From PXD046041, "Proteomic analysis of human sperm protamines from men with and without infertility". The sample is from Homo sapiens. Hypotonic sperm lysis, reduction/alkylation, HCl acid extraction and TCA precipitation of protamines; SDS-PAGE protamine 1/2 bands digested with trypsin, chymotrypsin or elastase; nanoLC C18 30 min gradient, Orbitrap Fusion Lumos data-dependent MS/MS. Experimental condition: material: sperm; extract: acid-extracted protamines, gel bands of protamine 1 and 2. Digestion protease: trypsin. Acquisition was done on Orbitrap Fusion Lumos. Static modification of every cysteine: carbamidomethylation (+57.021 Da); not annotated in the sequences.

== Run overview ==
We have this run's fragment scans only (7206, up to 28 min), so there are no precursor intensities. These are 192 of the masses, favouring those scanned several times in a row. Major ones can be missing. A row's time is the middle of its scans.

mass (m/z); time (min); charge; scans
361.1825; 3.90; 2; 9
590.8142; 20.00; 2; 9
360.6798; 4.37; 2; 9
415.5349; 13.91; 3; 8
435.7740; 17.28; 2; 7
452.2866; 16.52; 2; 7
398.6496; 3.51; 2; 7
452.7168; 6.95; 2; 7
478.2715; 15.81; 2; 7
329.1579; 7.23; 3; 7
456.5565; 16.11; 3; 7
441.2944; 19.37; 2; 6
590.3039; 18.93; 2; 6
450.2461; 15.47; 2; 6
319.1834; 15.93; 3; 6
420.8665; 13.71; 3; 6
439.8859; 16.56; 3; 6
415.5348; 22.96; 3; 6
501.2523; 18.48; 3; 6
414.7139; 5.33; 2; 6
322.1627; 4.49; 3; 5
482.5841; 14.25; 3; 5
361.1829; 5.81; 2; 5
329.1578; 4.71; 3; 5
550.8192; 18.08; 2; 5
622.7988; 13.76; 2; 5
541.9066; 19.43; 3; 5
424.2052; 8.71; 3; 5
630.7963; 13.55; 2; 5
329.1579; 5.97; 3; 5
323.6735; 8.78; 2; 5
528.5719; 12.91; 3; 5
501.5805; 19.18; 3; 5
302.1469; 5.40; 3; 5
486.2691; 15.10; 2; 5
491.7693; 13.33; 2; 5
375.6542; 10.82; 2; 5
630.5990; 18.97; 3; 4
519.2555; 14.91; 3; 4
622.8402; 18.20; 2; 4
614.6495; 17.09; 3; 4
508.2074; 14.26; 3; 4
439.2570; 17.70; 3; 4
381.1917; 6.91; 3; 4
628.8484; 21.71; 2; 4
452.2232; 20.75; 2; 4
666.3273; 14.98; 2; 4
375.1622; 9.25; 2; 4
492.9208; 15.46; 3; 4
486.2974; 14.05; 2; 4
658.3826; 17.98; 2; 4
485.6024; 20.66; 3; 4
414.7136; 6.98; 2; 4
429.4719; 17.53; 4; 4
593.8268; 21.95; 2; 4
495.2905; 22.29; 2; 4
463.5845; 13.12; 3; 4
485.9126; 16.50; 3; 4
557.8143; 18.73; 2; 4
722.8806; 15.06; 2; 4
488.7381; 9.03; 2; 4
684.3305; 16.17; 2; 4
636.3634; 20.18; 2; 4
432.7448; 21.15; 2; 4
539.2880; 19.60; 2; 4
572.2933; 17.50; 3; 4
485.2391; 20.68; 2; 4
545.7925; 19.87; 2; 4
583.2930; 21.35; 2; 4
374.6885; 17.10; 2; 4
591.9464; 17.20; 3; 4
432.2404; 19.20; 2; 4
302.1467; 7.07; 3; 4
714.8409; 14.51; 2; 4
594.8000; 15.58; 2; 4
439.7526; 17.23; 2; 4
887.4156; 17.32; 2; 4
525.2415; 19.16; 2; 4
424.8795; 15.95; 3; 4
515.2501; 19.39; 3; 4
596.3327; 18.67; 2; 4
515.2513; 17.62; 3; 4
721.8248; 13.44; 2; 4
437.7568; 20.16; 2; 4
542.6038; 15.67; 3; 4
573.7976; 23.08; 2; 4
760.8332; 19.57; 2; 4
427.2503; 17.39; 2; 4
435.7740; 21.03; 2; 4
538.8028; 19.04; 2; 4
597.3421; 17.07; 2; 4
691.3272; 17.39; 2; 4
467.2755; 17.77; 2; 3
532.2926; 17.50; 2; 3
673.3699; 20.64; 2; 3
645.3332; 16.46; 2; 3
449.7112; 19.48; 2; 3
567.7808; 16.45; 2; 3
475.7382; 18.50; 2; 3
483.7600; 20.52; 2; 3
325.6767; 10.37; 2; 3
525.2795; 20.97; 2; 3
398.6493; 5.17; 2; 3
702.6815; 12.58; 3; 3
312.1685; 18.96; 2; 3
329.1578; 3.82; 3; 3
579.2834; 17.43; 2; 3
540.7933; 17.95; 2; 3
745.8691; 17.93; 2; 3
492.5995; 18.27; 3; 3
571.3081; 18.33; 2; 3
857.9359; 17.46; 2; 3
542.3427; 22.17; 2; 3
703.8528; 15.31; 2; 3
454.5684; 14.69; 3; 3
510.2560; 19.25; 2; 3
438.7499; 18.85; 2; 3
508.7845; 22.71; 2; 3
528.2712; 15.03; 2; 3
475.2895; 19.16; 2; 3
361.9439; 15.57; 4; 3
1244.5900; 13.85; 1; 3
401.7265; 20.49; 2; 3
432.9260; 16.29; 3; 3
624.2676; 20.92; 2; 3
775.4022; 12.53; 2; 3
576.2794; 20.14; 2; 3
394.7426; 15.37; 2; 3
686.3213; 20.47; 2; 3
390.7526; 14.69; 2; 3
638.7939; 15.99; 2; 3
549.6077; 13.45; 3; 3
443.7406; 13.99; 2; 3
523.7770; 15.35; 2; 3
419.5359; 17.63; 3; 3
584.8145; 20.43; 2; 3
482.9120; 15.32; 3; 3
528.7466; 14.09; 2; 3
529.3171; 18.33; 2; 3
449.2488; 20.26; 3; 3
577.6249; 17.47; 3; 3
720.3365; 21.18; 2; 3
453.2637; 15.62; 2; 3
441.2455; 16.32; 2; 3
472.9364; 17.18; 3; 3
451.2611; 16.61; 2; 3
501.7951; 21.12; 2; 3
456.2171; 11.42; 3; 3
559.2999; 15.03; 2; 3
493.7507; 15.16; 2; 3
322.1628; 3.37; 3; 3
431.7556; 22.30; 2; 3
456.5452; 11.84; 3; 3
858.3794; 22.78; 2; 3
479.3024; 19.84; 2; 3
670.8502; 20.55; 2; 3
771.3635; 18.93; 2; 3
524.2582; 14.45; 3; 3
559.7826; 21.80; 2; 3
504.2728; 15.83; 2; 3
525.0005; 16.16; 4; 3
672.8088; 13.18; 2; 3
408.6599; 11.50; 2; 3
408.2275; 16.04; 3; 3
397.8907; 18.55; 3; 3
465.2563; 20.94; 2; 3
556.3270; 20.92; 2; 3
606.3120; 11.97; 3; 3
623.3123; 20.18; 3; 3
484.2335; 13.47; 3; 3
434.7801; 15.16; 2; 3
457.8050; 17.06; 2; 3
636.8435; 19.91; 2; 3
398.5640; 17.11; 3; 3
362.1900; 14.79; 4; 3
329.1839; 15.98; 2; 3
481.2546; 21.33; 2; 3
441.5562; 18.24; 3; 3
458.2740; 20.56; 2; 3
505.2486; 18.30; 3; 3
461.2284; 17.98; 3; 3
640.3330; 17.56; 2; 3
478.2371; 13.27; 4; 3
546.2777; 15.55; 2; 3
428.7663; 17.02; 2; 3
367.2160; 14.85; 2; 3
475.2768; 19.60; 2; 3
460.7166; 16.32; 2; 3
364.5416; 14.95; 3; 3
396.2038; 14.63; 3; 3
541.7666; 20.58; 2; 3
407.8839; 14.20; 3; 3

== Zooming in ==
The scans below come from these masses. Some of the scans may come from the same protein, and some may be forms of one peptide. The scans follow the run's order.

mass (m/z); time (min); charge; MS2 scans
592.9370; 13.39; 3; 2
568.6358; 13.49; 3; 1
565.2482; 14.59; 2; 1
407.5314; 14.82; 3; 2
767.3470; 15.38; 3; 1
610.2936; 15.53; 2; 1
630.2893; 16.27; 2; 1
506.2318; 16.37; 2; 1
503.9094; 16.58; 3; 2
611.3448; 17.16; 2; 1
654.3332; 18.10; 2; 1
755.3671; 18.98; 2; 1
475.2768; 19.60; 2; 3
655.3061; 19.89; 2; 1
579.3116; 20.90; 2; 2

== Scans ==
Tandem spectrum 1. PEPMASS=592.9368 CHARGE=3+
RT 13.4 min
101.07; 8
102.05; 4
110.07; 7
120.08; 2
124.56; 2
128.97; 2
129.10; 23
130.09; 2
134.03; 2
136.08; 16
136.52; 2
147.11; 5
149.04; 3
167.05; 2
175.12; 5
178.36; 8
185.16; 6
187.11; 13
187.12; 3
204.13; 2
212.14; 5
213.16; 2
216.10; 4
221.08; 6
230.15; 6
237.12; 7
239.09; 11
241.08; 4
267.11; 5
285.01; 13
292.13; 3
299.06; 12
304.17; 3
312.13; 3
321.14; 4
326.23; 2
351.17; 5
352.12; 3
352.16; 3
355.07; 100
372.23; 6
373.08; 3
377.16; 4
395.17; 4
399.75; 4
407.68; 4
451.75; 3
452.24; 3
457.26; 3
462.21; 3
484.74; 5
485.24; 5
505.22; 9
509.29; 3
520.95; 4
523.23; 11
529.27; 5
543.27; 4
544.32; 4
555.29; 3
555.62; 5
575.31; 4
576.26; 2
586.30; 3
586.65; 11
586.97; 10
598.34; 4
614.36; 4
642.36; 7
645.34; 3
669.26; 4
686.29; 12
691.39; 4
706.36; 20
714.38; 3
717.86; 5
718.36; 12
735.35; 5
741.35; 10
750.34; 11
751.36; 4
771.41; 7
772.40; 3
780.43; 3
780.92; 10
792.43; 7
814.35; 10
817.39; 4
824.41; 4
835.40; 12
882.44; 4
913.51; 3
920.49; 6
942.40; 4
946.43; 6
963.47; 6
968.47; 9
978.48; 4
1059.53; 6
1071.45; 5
Proposed sequence: EHQQYQQELNQM(ox)GK
How sure: confident
Lower-ranked matches: nothing close
Ions assigned:
101.07: imm(Q)
102.05: a1
110.07: imm(H)
129.10: y1-H2O
130.09: y1-NH3
136.08: imm(Y)
147.11: y1
187.11: y2-NH3
204.13: y2
267.11: b2
351.17: y3
377.16: b3-H2O
395.17: b3
407.68: b6++
485.24: int. QELN
523.23: b4
529.27: y5-CH4SO
642.36: y6-CH4SO
669.26: b5-NH3
686.29: b5
706.36: y6
814.35: b6
817.39: y7-H2O
835.40: y7
942.40: b7
946.43: y8-NH3
1071.45: b8

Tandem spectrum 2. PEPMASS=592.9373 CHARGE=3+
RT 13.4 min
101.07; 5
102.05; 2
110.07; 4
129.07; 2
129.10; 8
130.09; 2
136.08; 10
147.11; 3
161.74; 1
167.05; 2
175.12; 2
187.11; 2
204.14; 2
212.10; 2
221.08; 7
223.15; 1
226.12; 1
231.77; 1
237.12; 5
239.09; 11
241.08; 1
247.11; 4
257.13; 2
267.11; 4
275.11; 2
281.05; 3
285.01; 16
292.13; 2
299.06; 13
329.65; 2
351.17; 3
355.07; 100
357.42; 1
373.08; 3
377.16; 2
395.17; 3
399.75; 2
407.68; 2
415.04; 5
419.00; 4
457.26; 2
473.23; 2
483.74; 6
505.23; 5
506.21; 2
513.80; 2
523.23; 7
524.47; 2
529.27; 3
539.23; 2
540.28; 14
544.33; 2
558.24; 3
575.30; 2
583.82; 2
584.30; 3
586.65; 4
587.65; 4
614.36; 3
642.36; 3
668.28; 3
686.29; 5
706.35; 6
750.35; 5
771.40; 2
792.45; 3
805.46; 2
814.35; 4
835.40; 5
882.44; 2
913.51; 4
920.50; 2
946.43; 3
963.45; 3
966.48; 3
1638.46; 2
Same precursor as scan 1 and at about the same time. Shared peaks include that scan's b5, b6, b6++, y1, y2, y3, y6 and y7.
Proposed sequence: EHQQYQQELNQM(ox)GK
How sure: confident
Lower-ranked matches: nothing close
Ions assigned:
101.07: imm(Q)
102.05: a1
110.07: imm(H)
129.10: y1-H2O
130.09: y1-NH3
136.08: imm(Y)
147.11: y1
187.11: y2-NH3
204.14: y2
267.11: b2
351.17: y3
377.16: b3-H2O
395.17: b3
407.68: b6++
473.23: y8-H2O++
523.23: b4
529.27: y5-CH4SO
642.36: y6-CH4SO
668.28: b5-H2O
686.29: b5
706.35: y6
771.40: y7-CH4SO
814.35: b6
835.40: y7
946.43: y8-NH3
963.45: y8

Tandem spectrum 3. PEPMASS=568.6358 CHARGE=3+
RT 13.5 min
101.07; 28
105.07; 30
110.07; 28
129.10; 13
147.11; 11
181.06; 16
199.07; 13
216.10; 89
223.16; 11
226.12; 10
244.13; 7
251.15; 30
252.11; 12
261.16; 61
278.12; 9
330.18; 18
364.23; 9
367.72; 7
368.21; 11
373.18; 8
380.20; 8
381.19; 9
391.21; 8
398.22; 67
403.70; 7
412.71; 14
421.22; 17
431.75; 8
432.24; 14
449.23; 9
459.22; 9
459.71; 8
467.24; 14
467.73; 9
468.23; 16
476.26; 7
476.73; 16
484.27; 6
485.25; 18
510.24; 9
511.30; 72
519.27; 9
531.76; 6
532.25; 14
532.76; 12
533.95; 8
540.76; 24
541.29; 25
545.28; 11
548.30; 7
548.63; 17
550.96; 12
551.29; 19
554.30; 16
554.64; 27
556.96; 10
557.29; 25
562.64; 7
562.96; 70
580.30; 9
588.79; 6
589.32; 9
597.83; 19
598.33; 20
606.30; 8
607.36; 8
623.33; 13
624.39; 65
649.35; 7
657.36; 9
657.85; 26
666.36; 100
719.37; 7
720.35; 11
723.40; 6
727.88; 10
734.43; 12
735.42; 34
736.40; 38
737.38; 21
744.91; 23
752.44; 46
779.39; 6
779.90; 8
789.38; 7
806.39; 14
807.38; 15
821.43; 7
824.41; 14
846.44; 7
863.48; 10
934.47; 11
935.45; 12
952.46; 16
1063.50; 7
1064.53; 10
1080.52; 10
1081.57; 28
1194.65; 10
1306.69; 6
Proposed sequence: unknown

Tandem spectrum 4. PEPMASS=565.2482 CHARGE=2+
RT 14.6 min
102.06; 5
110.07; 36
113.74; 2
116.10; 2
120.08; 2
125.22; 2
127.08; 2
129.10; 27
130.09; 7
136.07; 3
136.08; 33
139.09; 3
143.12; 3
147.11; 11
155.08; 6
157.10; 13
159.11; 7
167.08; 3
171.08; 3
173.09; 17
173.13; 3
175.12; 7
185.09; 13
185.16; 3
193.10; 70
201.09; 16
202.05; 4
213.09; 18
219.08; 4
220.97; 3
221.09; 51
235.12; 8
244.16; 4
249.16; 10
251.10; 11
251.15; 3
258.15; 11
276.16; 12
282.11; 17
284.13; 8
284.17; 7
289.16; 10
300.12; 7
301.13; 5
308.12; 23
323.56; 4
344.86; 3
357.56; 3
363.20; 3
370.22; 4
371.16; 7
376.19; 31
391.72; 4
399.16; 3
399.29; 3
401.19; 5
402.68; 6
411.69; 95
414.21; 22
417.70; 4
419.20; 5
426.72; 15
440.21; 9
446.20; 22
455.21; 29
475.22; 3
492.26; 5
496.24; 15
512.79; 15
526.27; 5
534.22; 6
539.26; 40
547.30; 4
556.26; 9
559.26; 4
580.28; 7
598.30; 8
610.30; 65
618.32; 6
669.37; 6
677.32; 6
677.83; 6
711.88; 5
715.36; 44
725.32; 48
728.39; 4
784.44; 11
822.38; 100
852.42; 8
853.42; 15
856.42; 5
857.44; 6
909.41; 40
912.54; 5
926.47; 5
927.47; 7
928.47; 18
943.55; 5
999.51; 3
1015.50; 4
Proposed sequence: GYSPDAYSGGR
How sure: confident
Lower-ranked matches: nothing close
Ions assigned:
136.08: imm(Y)
157.10: int. SP-CO
175.12: y1
185.09: int. SP
193.10: a2
213.09: int. PD
221.09: b2
251.10: int. YS
282.11: int. SPD-H2O
284.13: int. PDA
289.16: y3
300.12: int. SPD
308.12: b3
371.16: int. SPDA
376.19: y4
402.68: y8-H2O++
411.69: y8++
446.20: y9-H2O++
455.21: y9++
534.22: int. PDAYS
539.26: y5
610.30: y6
725.32: y7
822.38: y8
909.41: y9

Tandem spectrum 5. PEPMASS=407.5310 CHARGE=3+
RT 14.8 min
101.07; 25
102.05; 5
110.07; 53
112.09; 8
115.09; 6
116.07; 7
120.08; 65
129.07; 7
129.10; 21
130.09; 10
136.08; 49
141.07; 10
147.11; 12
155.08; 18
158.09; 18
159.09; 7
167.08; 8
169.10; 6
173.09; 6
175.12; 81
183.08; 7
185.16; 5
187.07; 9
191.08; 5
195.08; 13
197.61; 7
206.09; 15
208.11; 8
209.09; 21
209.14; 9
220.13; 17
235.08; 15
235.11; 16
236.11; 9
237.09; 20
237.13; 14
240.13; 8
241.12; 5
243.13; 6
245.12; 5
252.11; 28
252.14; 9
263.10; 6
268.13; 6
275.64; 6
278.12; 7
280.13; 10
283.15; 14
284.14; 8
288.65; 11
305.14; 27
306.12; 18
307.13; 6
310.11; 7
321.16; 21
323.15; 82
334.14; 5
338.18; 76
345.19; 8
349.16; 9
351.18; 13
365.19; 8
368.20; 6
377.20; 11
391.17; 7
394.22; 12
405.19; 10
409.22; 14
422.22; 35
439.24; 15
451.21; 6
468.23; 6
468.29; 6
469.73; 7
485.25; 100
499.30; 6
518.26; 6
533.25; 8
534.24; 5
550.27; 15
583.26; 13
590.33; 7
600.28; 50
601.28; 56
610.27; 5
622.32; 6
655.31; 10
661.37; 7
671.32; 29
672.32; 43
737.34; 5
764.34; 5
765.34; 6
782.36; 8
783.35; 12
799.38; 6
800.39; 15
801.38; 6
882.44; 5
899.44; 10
Proposed sequence: ANHVQADFYR
How sure: confident
Lower-ranked matches: nothing close
Ions assigned:
101.07: imm(Q)
110.07: imm(H)
112.09: imm(R-NH3)
120.08: imm(F)
136.08: imm(Y)
158.09: a2
175.12: y1
187.07: int. AD
209.14: int. HV-CO
235.11: int. DF-CO
237.13: int. HV
243.13: y3++
252.11: int. NH
263.10: int. DF
275.64: b5++
305.14: b3-H2O
321.16: y2-NH3
323.15: b3
334.14: int. ADF
338.18: y2
351.18: int. NHV
365.19: int. HVQ
394.22: a4
405.19: b4-NH3
422.22: b4
468.23: y3-NH3
485.25: y3
518.26: y8++
533.25: b5-NH3
550.27: b5
600.28: y4
671.32: y5
799.38: y6

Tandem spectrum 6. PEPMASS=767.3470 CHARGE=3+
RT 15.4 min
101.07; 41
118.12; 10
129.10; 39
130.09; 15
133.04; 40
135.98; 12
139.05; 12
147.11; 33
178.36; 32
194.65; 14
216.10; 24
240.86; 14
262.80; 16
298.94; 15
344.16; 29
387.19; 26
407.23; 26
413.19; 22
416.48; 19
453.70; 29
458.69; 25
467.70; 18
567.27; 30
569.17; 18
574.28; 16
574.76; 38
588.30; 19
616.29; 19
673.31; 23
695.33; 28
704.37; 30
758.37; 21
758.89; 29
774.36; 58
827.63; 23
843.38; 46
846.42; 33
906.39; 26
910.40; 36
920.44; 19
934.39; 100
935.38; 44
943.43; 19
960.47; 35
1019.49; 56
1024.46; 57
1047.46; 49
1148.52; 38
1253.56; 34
Proposed sequence: CLRGEGTCITQNSQQCM(ox)LK
How sure: confident
Lower-ranked matches: nothing close
Ions assigned:
101.07: imm(Q)
129.10: y1-H2O
130.09: y1-NH3
133.04: a1
147.11: y1
216.10: int. SQ
344.16: int. TQN
407.23: y3
458.69: b8-H2O++
467.70: b8++
567.27: y4
574.76: b10++
616.29: b5
673.31: b6
695.33: y5
774.36: b7
906.39: a8
910.40: y7
934.39: b8
1024.46: y8
1047.46: b9
1148.52: b10
1253.56: y10

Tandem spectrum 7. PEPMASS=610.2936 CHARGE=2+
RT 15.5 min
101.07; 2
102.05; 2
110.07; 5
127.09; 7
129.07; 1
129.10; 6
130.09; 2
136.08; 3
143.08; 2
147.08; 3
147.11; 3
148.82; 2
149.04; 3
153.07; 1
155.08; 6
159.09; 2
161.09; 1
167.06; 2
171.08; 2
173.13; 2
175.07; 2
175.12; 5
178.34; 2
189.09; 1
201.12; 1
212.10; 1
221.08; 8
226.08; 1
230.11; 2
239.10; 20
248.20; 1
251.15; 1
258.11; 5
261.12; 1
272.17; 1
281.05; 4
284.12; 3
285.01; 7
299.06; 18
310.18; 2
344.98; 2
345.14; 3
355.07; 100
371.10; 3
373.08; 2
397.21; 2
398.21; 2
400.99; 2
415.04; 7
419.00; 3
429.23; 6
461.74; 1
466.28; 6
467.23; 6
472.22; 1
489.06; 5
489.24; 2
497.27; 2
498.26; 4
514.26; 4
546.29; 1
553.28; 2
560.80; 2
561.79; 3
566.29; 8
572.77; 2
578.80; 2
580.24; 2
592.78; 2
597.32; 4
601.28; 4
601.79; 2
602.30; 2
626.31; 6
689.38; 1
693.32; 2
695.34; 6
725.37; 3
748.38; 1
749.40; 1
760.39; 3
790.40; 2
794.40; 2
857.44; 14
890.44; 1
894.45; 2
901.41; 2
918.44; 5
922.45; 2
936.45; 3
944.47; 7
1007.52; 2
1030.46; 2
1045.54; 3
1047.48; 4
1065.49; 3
Proposed sequence: SSTSPYVTSYK
How sure: confident
Lower-ranked matches: nothing close
Ions assigned:
129.10: y1-H2O
130.09: y1-NH3
136.08: imm(Y)
147.08: a2
147.11: y1
175.07: b2
258.11: b3-H2O
310.18: y2
345.14: b4-H2O
397.21: y3
429.23: y7++
498.26: y4
514.26: y9-H2O++
597.32: y5
601.28: precursor-H2O++
601.79: precursor-NH3++
760.39: y6
857.44: y7
944.47: y8
1045.54: y9

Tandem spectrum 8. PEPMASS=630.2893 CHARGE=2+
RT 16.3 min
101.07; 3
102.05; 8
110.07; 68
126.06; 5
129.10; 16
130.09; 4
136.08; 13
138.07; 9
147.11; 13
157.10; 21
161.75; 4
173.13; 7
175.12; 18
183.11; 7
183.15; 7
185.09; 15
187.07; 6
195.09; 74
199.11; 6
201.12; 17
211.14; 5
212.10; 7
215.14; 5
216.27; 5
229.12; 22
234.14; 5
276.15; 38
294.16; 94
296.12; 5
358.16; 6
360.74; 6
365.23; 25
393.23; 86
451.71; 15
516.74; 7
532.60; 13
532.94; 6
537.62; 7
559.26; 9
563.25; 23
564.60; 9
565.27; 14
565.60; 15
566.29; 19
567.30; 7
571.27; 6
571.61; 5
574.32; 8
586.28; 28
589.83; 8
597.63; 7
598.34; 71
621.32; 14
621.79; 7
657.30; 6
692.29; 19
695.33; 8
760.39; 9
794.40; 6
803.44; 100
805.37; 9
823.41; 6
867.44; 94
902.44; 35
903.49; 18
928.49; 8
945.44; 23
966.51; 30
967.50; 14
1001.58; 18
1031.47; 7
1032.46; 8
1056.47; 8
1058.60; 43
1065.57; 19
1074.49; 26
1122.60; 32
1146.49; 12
Proposed sequence: IDEPLEGSEDR
How sure: fairly confident
Lower-ranked matches: nothing close
Ions assigned:
102.05: imm(E)
175.12: y1
201.12: a2
229.12: b2
358.16: b3
451.71: y8++
563.25: y5
621.79: precursor-NH3++
692.29: y6
805.37: y7
1031.47: y9
1146.49: y10
Apparently also in the isolation window: HGVVPLATYM(ox)R [z=2] - b2 195.09, b3 294.16, b4 393.23, y5 657.30, y7 867.44, y8 966.51, y9 1065.57, y10 1122.60

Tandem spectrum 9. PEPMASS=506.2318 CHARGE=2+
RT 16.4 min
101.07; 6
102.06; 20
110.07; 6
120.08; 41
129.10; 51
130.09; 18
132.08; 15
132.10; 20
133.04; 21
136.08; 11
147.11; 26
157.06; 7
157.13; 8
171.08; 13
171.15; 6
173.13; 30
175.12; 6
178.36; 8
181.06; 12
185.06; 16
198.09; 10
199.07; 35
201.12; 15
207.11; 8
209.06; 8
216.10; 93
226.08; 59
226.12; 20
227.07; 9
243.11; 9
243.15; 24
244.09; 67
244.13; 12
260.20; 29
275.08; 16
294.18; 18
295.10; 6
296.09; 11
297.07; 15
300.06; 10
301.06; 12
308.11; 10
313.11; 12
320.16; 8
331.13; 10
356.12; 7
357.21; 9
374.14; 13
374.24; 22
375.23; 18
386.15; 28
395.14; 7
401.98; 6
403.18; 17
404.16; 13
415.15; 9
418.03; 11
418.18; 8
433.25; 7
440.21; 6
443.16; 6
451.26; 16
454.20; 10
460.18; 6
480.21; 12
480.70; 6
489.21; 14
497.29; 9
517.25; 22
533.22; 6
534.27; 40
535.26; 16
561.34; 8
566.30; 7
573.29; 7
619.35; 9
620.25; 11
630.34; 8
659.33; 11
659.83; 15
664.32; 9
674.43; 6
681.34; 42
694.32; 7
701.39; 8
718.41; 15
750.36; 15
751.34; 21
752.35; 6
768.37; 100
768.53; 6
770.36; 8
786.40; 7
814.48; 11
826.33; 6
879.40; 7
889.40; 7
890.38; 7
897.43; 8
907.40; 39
Proposed sequence: N(deam)QSFCNKI
How sure: fairly confident
Lower-ranked matches: NQ(deam)SFCNKI, doubtful
The peaks do not settle the modification site.
Ions assigned (top candidate):
101.07: imm(Q)
120.08: imm(F)
132.10: y1
133.04: imm(C(cam))
216.10: a2
226.08: b2-H2O
227.07: b2-NH3
244.09: b2
260.20: y2
313.11: b3-H2O
331.13: b3
357.21: y3-NH3
374.24: y3
395.14: int. SFC
403.18: int. CNK
460.18: b4-H2O
517.25: y4-NH3
534.27: y4
681.34: y5
750.36: y6-H2O
751.34: y6-NH3
768.37: y6

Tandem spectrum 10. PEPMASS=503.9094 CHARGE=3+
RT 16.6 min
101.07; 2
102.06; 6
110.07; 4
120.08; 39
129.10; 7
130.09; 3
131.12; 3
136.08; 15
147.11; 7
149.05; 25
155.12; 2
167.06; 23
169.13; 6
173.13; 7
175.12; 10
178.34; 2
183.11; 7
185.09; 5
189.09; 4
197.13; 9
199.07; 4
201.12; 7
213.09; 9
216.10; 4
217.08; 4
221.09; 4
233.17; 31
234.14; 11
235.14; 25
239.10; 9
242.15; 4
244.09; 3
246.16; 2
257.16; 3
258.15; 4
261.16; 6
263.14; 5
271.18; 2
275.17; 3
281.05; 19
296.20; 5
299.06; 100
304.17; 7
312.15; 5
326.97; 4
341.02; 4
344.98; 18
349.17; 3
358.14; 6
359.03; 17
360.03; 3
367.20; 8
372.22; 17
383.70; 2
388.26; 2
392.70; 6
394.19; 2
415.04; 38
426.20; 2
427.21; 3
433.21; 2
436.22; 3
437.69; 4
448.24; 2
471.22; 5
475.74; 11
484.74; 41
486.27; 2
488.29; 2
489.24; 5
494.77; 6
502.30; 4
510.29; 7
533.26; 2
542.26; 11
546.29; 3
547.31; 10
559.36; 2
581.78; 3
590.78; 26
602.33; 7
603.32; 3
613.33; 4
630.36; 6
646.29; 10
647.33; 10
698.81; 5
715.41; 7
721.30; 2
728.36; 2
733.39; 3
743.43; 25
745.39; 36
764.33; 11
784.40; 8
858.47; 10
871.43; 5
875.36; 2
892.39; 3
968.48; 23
Proposed sequence: LSEPDPSHTLEER
How sure: confident
Lower-ranked matches: nothing close
Ions assigned:
102.06: imm(E)
110.07: imm(H)
173.13: a2
175.12: y1
183.11: b2-H2O
201.12: b2
304.17: y2
312.15: b3-H2O
383.70: y6-H2O++
392.70: y6++
394.19: y10+++
433.21: y3
436.22: y7++
475.74: y8-H2O++
484.74: y8++
533.26: y9-H2O++
542.26: y9++
546.29: y4
581.78: y10-H2O++
590.78: y10++
647.33: y5
784.40: y6
871.43: y7
968.48: y8

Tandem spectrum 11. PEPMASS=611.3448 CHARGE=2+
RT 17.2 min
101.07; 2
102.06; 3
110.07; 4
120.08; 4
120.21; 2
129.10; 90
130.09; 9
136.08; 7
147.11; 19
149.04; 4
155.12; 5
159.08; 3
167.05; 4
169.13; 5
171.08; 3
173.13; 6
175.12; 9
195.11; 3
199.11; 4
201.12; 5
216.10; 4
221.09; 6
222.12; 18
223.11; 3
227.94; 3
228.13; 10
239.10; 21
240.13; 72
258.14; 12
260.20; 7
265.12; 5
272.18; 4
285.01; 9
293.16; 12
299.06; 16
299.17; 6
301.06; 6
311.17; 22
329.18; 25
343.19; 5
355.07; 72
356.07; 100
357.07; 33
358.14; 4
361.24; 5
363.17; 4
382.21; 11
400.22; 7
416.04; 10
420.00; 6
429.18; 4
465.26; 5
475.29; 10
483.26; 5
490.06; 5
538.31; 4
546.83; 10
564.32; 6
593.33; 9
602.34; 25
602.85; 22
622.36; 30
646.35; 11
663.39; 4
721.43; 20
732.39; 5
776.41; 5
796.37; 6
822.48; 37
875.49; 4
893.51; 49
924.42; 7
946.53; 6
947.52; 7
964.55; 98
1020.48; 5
Proposed sequence: EKAATVFNTLK
How sure: confident
Lower-ranked matches: nothing close
Ions assigned:
102.06: a1
120.08: imm(F)
129.10: y1-H2O
130.09: y1-NH3
147.11: y1
173.13: int. TV-CO
201.12: int. TV
216.10: int. NT
240.13: b2-H2O
258.14: b2
260.20: y2
311.17: b3-H2O
329.18: b3
361.24: y3
363.17: int. FNT
382.21: b4-H2O
400.22: b4
475.29: y4
483.26: b5-H2O
538.31: y10-NH3++
546.83: y10++
602.34: precursor-H2O++
622.36: y5
721.43: y6
822.48: y7
875.49: y8-H2O
893.51: y8
946.53: y9-H2O
947.52: y9-NH3
964.55: y9

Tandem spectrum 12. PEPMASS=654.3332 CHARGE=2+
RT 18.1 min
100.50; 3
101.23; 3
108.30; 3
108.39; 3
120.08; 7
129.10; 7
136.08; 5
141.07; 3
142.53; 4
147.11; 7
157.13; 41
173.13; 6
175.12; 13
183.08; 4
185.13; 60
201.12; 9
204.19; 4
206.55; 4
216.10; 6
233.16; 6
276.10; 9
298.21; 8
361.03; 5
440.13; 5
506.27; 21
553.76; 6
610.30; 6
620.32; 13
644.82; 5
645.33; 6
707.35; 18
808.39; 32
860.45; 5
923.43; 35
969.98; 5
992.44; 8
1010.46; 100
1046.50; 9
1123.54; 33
Proposed sequence: ALLSDTSNPAYR
How sure: confident
Lower-ranked matches: nothing close
Ions assigned:
136.08: imm(Y)
157.13: a2
173.13: int. LS-CO
175.12: y1
185.13: b2
201.12: int. LS
298.21: b3
506.27: y4
553.76: y10-NH3++
610.30: y11-NH3++
620.32: y5
645.33: precursor-H2O++
707.35: y6
808.39: y7
923.43: y8
992.44: y9-H2O
1010.46: y9
1123.54: y10

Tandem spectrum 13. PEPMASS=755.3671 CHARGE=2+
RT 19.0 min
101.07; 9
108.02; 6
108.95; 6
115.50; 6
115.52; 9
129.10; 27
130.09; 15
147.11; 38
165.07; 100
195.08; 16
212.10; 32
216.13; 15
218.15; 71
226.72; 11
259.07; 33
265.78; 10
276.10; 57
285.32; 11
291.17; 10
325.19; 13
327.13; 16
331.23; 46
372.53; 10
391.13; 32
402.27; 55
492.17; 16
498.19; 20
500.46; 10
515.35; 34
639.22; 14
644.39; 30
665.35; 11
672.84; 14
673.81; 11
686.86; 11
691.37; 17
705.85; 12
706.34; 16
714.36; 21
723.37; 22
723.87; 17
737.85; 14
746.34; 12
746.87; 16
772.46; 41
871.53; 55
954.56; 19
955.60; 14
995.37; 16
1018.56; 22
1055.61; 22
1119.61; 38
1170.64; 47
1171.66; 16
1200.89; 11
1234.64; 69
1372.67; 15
Proposed sequence: M(ox)QDTM(ox)VQELALAK
How sure: confident
Lower-ranked matches: nothing close
Ions assigned:
101.07: imm(Q)
129.10: y1-H2O
130.09: y1-NH3
147.11: y1
212.10: b2-CH4SO
218.15: y2
259.07: b2-NH3
276.10: b2
331.23: y3
391.13: b3
402.27: y4
492.17: b4
515.35: y5
639.22: b5
644.39: y6
672.84: y12-H2O++
723.37: precursor-CH4SO++
772.46: y7
871.53: y8
954.56: y9-CH4SO
995.37: b8
1018.56: y9
1055.61: y10-CH4SO
1119.61: y10
1170.64: y11-CH4SO
1234.64: y11

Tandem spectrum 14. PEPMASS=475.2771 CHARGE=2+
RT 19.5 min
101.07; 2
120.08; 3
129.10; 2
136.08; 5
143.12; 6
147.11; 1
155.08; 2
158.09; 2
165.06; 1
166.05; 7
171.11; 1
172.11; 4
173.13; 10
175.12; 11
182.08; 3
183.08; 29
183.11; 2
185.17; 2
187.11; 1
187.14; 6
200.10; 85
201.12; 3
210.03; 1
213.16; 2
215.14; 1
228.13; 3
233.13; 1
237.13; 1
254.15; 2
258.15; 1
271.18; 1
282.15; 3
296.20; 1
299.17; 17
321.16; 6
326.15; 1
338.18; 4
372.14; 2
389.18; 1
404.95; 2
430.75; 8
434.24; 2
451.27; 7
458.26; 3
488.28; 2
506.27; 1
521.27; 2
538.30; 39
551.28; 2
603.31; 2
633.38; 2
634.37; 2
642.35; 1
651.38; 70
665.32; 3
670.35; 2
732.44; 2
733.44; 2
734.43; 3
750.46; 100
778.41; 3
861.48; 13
Proposed sequence: AQVLSLYR
How sure: confident
Lower-ranked matches: nothing close
Ions assigned:
101.07: imm(Q)
136.08: imm(Y)
158.09: y1-NH3
172.11: a2
173.13: int. LS-CO
175.12: y1
183.08: b2-NH3
183.11: int. LS-H2O
185.17: int. VL-CO
200.10: b2
201.12: int. LS
213.16: int. VL
228.13: int. QV
271.18: a3
282.15: b3-NH3
299.17: b3
321.16: y2-NH3
338.18: y2
430.75: y7-H2O++
434.24: y3-NH3
451.27: y3
521.27: y4-NH3
538.30: y4
633.38: y5-H2O
651.38: y5
732.44: y6-H2O
750.46: y6
861.48: y7-NH3

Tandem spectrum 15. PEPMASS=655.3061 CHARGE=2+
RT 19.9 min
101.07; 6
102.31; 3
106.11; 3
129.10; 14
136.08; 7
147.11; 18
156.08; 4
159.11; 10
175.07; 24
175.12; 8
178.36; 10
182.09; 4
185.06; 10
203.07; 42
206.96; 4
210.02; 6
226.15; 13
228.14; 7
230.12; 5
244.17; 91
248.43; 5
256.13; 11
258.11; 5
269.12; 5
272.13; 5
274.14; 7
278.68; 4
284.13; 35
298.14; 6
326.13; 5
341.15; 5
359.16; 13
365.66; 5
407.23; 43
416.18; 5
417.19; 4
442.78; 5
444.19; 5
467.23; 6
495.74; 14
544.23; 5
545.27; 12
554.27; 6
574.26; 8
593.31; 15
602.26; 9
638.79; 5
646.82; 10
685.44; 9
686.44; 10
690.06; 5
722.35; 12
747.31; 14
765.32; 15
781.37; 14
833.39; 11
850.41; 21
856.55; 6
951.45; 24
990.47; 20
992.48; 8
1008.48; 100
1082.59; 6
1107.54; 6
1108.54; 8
Proposed sequence: DSVGTQEWYPK
How sure: confident
Lower-ranked matches: nothing close
Ions assigned:
101.07: imm(Q)
129.10: y1-H2O
136.08: imm(Y)
147.11: y1
175.07: a2
185.06: b2-H2O
203.07: b2
226.15: y2-H2O
230.12: int. TQ
244.17: y2
274.14: a3
284.13: b3-H2O
341.15: b4-H2O
359.16: b4
407.23: y3
416.18: int. GTQE
417.19: y6-NH3++
467.23: y7-H2O++
495.74: y8-H2O++
545.27: y9-H2O++
554.27: y9++
593.31: y4
722.35: y5
833.39: y6-NH3
850.41: y6
951.45: y7
990.47: y8-H2O
1008.48: y8
1107.54: y9
1108.54: y9 iso1

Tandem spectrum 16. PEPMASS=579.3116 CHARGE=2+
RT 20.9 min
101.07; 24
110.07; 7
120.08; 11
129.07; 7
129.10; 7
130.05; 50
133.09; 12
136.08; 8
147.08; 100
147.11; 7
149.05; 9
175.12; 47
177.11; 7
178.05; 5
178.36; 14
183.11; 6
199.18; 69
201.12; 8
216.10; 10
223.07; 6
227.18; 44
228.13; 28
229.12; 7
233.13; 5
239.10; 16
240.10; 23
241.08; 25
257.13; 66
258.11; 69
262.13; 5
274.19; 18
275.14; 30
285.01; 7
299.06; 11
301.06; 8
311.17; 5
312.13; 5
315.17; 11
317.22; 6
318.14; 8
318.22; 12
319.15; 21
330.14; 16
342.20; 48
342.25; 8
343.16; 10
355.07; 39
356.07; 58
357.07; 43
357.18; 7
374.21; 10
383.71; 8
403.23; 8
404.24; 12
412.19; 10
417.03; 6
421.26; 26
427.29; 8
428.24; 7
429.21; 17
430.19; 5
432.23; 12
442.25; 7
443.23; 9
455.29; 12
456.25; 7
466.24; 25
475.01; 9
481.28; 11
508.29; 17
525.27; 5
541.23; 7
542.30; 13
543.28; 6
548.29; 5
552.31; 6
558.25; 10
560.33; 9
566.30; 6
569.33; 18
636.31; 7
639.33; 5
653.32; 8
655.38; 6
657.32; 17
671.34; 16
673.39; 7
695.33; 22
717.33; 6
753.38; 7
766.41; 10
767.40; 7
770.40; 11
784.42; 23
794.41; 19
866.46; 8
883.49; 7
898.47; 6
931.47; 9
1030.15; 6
Proposed sequence: ILDINSQVQQ
How sure: confident
Lower-ranked matches: nothing close
Ions assigned:
101.07: imm(Q)
129.07: y1-H2O
130.05: y1-NH3
147.08: y1
199.18: a2
227.18: b2
257.13: y2-H2O
258.11: y2-NH3
275.14: y2
312.13: int. NSQ-H2O
315.17: int. INS
330.14: int. NSQ
342.20: b3
343.16: int. DIN
357.18: y3-NH3
374.21: y3
427.29: a4
429.21: int. NSQV
430.19: int. DINS
443.23: int. INSQ
455.29: b4
552.31: b5-NH3
569.33: b5
639.33: b6-NH3
766.41: b7-H2O
767.40: b7-NH3
784.42: b7
866.46: b8-NH3
883.49: b8

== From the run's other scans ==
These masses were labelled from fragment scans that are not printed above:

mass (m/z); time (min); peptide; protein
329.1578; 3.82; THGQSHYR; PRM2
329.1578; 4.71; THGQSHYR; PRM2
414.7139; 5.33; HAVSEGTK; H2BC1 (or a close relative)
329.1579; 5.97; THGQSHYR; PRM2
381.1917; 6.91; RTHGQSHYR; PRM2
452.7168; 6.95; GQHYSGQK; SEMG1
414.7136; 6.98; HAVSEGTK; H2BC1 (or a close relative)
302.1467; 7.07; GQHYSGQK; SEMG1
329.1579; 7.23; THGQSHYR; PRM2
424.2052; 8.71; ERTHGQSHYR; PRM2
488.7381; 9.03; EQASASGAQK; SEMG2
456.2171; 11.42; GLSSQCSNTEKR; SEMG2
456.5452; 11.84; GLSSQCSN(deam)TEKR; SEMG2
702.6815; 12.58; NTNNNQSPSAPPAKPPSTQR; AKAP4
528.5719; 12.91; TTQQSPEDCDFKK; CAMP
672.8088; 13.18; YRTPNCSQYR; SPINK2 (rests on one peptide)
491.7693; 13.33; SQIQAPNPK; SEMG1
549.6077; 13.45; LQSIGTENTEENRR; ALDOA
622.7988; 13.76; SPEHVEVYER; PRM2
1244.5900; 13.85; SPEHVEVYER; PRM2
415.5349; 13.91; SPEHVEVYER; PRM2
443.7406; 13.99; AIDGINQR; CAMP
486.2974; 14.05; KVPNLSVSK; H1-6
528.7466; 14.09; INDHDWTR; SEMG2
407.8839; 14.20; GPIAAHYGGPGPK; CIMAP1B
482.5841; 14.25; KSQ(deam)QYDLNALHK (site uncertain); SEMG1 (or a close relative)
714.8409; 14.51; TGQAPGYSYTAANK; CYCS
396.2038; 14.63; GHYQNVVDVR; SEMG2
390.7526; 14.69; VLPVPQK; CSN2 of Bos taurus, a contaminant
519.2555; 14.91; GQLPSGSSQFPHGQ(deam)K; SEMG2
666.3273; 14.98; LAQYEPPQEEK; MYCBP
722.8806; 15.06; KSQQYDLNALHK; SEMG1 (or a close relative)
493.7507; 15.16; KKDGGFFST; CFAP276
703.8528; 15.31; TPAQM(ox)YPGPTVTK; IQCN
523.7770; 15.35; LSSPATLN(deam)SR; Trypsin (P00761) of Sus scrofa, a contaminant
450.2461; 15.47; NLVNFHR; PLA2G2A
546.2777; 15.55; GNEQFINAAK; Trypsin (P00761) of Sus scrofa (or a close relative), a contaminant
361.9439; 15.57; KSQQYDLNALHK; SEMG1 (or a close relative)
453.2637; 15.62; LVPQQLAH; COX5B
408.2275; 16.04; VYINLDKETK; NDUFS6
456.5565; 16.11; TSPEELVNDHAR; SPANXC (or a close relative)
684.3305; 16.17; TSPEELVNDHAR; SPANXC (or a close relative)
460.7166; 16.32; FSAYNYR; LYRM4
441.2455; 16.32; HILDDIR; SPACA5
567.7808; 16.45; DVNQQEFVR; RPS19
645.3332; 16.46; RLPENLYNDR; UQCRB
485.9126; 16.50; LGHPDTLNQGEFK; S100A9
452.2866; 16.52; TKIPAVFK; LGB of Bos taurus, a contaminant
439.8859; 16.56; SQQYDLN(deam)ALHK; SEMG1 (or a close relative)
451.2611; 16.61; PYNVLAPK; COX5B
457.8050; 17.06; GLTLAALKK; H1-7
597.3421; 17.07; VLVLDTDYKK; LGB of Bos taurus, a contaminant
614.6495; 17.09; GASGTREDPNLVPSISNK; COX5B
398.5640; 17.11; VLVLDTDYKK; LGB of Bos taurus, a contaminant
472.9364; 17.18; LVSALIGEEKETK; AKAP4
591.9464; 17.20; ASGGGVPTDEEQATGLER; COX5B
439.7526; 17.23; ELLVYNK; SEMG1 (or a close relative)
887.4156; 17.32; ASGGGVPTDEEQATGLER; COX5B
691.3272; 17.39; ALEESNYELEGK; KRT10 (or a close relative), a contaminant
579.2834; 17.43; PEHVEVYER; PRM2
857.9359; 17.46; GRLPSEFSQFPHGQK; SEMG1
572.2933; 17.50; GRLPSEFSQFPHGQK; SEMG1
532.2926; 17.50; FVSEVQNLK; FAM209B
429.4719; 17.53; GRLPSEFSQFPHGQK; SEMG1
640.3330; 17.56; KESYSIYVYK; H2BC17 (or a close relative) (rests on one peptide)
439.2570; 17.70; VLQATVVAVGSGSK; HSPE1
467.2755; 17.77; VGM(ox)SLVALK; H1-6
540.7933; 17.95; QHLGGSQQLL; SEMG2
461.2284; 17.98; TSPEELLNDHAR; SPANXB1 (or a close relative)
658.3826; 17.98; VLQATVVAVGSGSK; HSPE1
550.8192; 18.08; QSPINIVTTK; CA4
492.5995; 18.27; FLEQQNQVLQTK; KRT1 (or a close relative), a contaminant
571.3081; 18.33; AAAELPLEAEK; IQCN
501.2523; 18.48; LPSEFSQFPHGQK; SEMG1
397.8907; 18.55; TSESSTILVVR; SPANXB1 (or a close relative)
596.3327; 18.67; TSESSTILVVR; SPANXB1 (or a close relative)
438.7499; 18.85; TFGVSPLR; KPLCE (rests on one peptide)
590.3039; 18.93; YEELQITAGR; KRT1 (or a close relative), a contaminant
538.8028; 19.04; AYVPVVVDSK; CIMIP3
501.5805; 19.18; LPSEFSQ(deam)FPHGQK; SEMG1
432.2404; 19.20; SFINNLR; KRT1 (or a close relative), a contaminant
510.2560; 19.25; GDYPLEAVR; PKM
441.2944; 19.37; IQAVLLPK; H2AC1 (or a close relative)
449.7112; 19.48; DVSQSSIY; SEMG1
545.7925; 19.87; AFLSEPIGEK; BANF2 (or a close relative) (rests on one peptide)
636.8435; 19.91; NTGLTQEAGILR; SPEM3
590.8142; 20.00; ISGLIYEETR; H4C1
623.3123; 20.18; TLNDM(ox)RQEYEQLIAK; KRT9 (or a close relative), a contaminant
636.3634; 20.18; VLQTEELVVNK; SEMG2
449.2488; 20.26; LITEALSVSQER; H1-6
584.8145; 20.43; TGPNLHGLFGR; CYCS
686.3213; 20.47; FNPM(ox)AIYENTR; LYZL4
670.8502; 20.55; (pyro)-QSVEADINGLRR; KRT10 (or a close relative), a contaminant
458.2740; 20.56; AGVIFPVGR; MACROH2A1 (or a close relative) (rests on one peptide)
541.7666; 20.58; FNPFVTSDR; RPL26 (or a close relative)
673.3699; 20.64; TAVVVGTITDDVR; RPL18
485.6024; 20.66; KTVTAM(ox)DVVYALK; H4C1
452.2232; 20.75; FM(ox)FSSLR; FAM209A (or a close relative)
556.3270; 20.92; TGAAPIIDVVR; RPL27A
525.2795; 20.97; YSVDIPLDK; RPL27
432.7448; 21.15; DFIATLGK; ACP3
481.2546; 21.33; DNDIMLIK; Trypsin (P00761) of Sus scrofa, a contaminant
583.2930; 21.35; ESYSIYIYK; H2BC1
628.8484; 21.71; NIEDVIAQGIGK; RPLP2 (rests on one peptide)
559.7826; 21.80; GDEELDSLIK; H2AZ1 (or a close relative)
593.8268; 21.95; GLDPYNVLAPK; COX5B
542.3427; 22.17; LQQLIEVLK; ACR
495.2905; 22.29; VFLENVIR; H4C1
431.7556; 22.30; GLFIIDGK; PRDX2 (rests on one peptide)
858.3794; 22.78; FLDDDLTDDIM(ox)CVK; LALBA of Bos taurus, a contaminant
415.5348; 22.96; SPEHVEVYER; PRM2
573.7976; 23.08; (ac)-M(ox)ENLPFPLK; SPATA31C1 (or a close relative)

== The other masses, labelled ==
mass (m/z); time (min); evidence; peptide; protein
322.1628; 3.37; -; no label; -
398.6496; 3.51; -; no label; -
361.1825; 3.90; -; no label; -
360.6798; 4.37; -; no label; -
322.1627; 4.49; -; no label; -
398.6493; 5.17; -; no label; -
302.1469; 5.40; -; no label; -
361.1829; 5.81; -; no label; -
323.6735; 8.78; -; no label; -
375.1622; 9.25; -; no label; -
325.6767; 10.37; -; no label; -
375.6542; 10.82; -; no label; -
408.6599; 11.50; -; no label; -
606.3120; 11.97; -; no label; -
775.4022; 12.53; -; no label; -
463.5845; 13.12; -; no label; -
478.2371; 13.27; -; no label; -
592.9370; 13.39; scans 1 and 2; EHQQYQQELNQM(ox)GK; CFAP141
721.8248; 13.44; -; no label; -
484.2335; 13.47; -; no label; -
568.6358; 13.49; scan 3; no label; -
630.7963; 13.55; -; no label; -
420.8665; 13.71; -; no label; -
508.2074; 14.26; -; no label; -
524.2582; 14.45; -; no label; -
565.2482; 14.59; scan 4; GYSPDAYSGGR; RBMXL2
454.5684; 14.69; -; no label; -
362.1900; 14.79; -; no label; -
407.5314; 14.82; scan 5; ANHVQADFYR; CFAP90
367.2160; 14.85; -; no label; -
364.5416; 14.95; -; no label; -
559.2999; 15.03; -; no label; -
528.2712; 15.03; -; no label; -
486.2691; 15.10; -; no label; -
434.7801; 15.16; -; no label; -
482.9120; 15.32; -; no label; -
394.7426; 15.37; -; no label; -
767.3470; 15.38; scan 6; CLRGEGTCITQNSQQCM(ox)LK; ACRV1
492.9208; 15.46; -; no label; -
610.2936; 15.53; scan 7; SSTSPYVTSYK; SPESP1
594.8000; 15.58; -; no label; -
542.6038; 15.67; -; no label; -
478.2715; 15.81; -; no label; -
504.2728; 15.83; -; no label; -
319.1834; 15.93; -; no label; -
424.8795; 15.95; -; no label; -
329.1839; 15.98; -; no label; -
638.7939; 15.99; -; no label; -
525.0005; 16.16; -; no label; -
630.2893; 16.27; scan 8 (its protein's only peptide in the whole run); IDEPLEGSEDR; HNRNPK (rests on one peptide)
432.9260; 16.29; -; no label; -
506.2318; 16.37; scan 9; N(deam)QSFCNKI (site uncertain); ACRV1
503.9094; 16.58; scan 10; LSEPDPSHTLEER; SMOC2
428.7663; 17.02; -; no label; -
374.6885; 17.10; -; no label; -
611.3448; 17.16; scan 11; EKAATVFNTLK; SPESP1
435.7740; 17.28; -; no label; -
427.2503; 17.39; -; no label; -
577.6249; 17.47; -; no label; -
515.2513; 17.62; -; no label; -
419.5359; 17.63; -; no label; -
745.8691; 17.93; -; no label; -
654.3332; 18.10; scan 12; ALLSDTSNPAYR; SPESP1
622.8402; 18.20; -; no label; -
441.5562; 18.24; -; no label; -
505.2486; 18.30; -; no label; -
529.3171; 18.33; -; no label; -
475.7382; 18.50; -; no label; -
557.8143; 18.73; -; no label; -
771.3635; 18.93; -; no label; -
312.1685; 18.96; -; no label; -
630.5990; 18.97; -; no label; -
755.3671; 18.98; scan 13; M(ox)QDTM(ox)VQELALAK; CFAP141
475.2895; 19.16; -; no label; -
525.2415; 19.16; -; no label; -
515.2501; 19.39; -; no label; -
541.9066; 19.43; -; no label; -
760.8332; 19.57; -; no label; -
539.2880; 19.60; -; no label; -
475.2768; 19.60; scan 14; AQVLSLYR; LYRM4
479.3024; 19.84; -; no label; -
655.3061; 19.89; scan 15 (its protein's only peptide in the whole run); DSVGTQEWYPK; DEFB112 (rests on one peptide)
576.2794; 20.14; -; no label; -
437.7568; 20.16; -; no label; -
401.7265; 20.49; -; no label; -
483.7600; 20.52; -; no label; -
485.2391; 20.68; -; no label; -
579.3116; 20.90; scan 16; ILDINSQVQQ; SPESP1
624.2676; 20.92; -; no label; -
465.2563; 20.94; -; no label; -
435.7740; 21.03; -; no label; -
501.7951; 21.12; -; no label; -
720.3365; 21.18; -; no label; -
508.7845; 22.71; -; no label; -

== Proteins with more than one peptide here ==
- Scans 1, 2 and 13: 2 peptides of Cilia- and flagella-associated protein 141 (CFAP141, Q5VU69). These scans cover residues 51-63 and 81-94 of its 101 residues.
- Scans 6 and 9: 2 peptides of Acrosomal protein SP-10 (ACRV1, P26436). These scans cover residues 202-220 and 258-265 of its 265 residues.
- Scans 7, 11, 12 and 16: 4 peptides of Sperm equatorial segment protein 1 (SPESP1, Q6UW49). These scans cover residues 168-178, 230-251 and 325-335 of its 350 residues.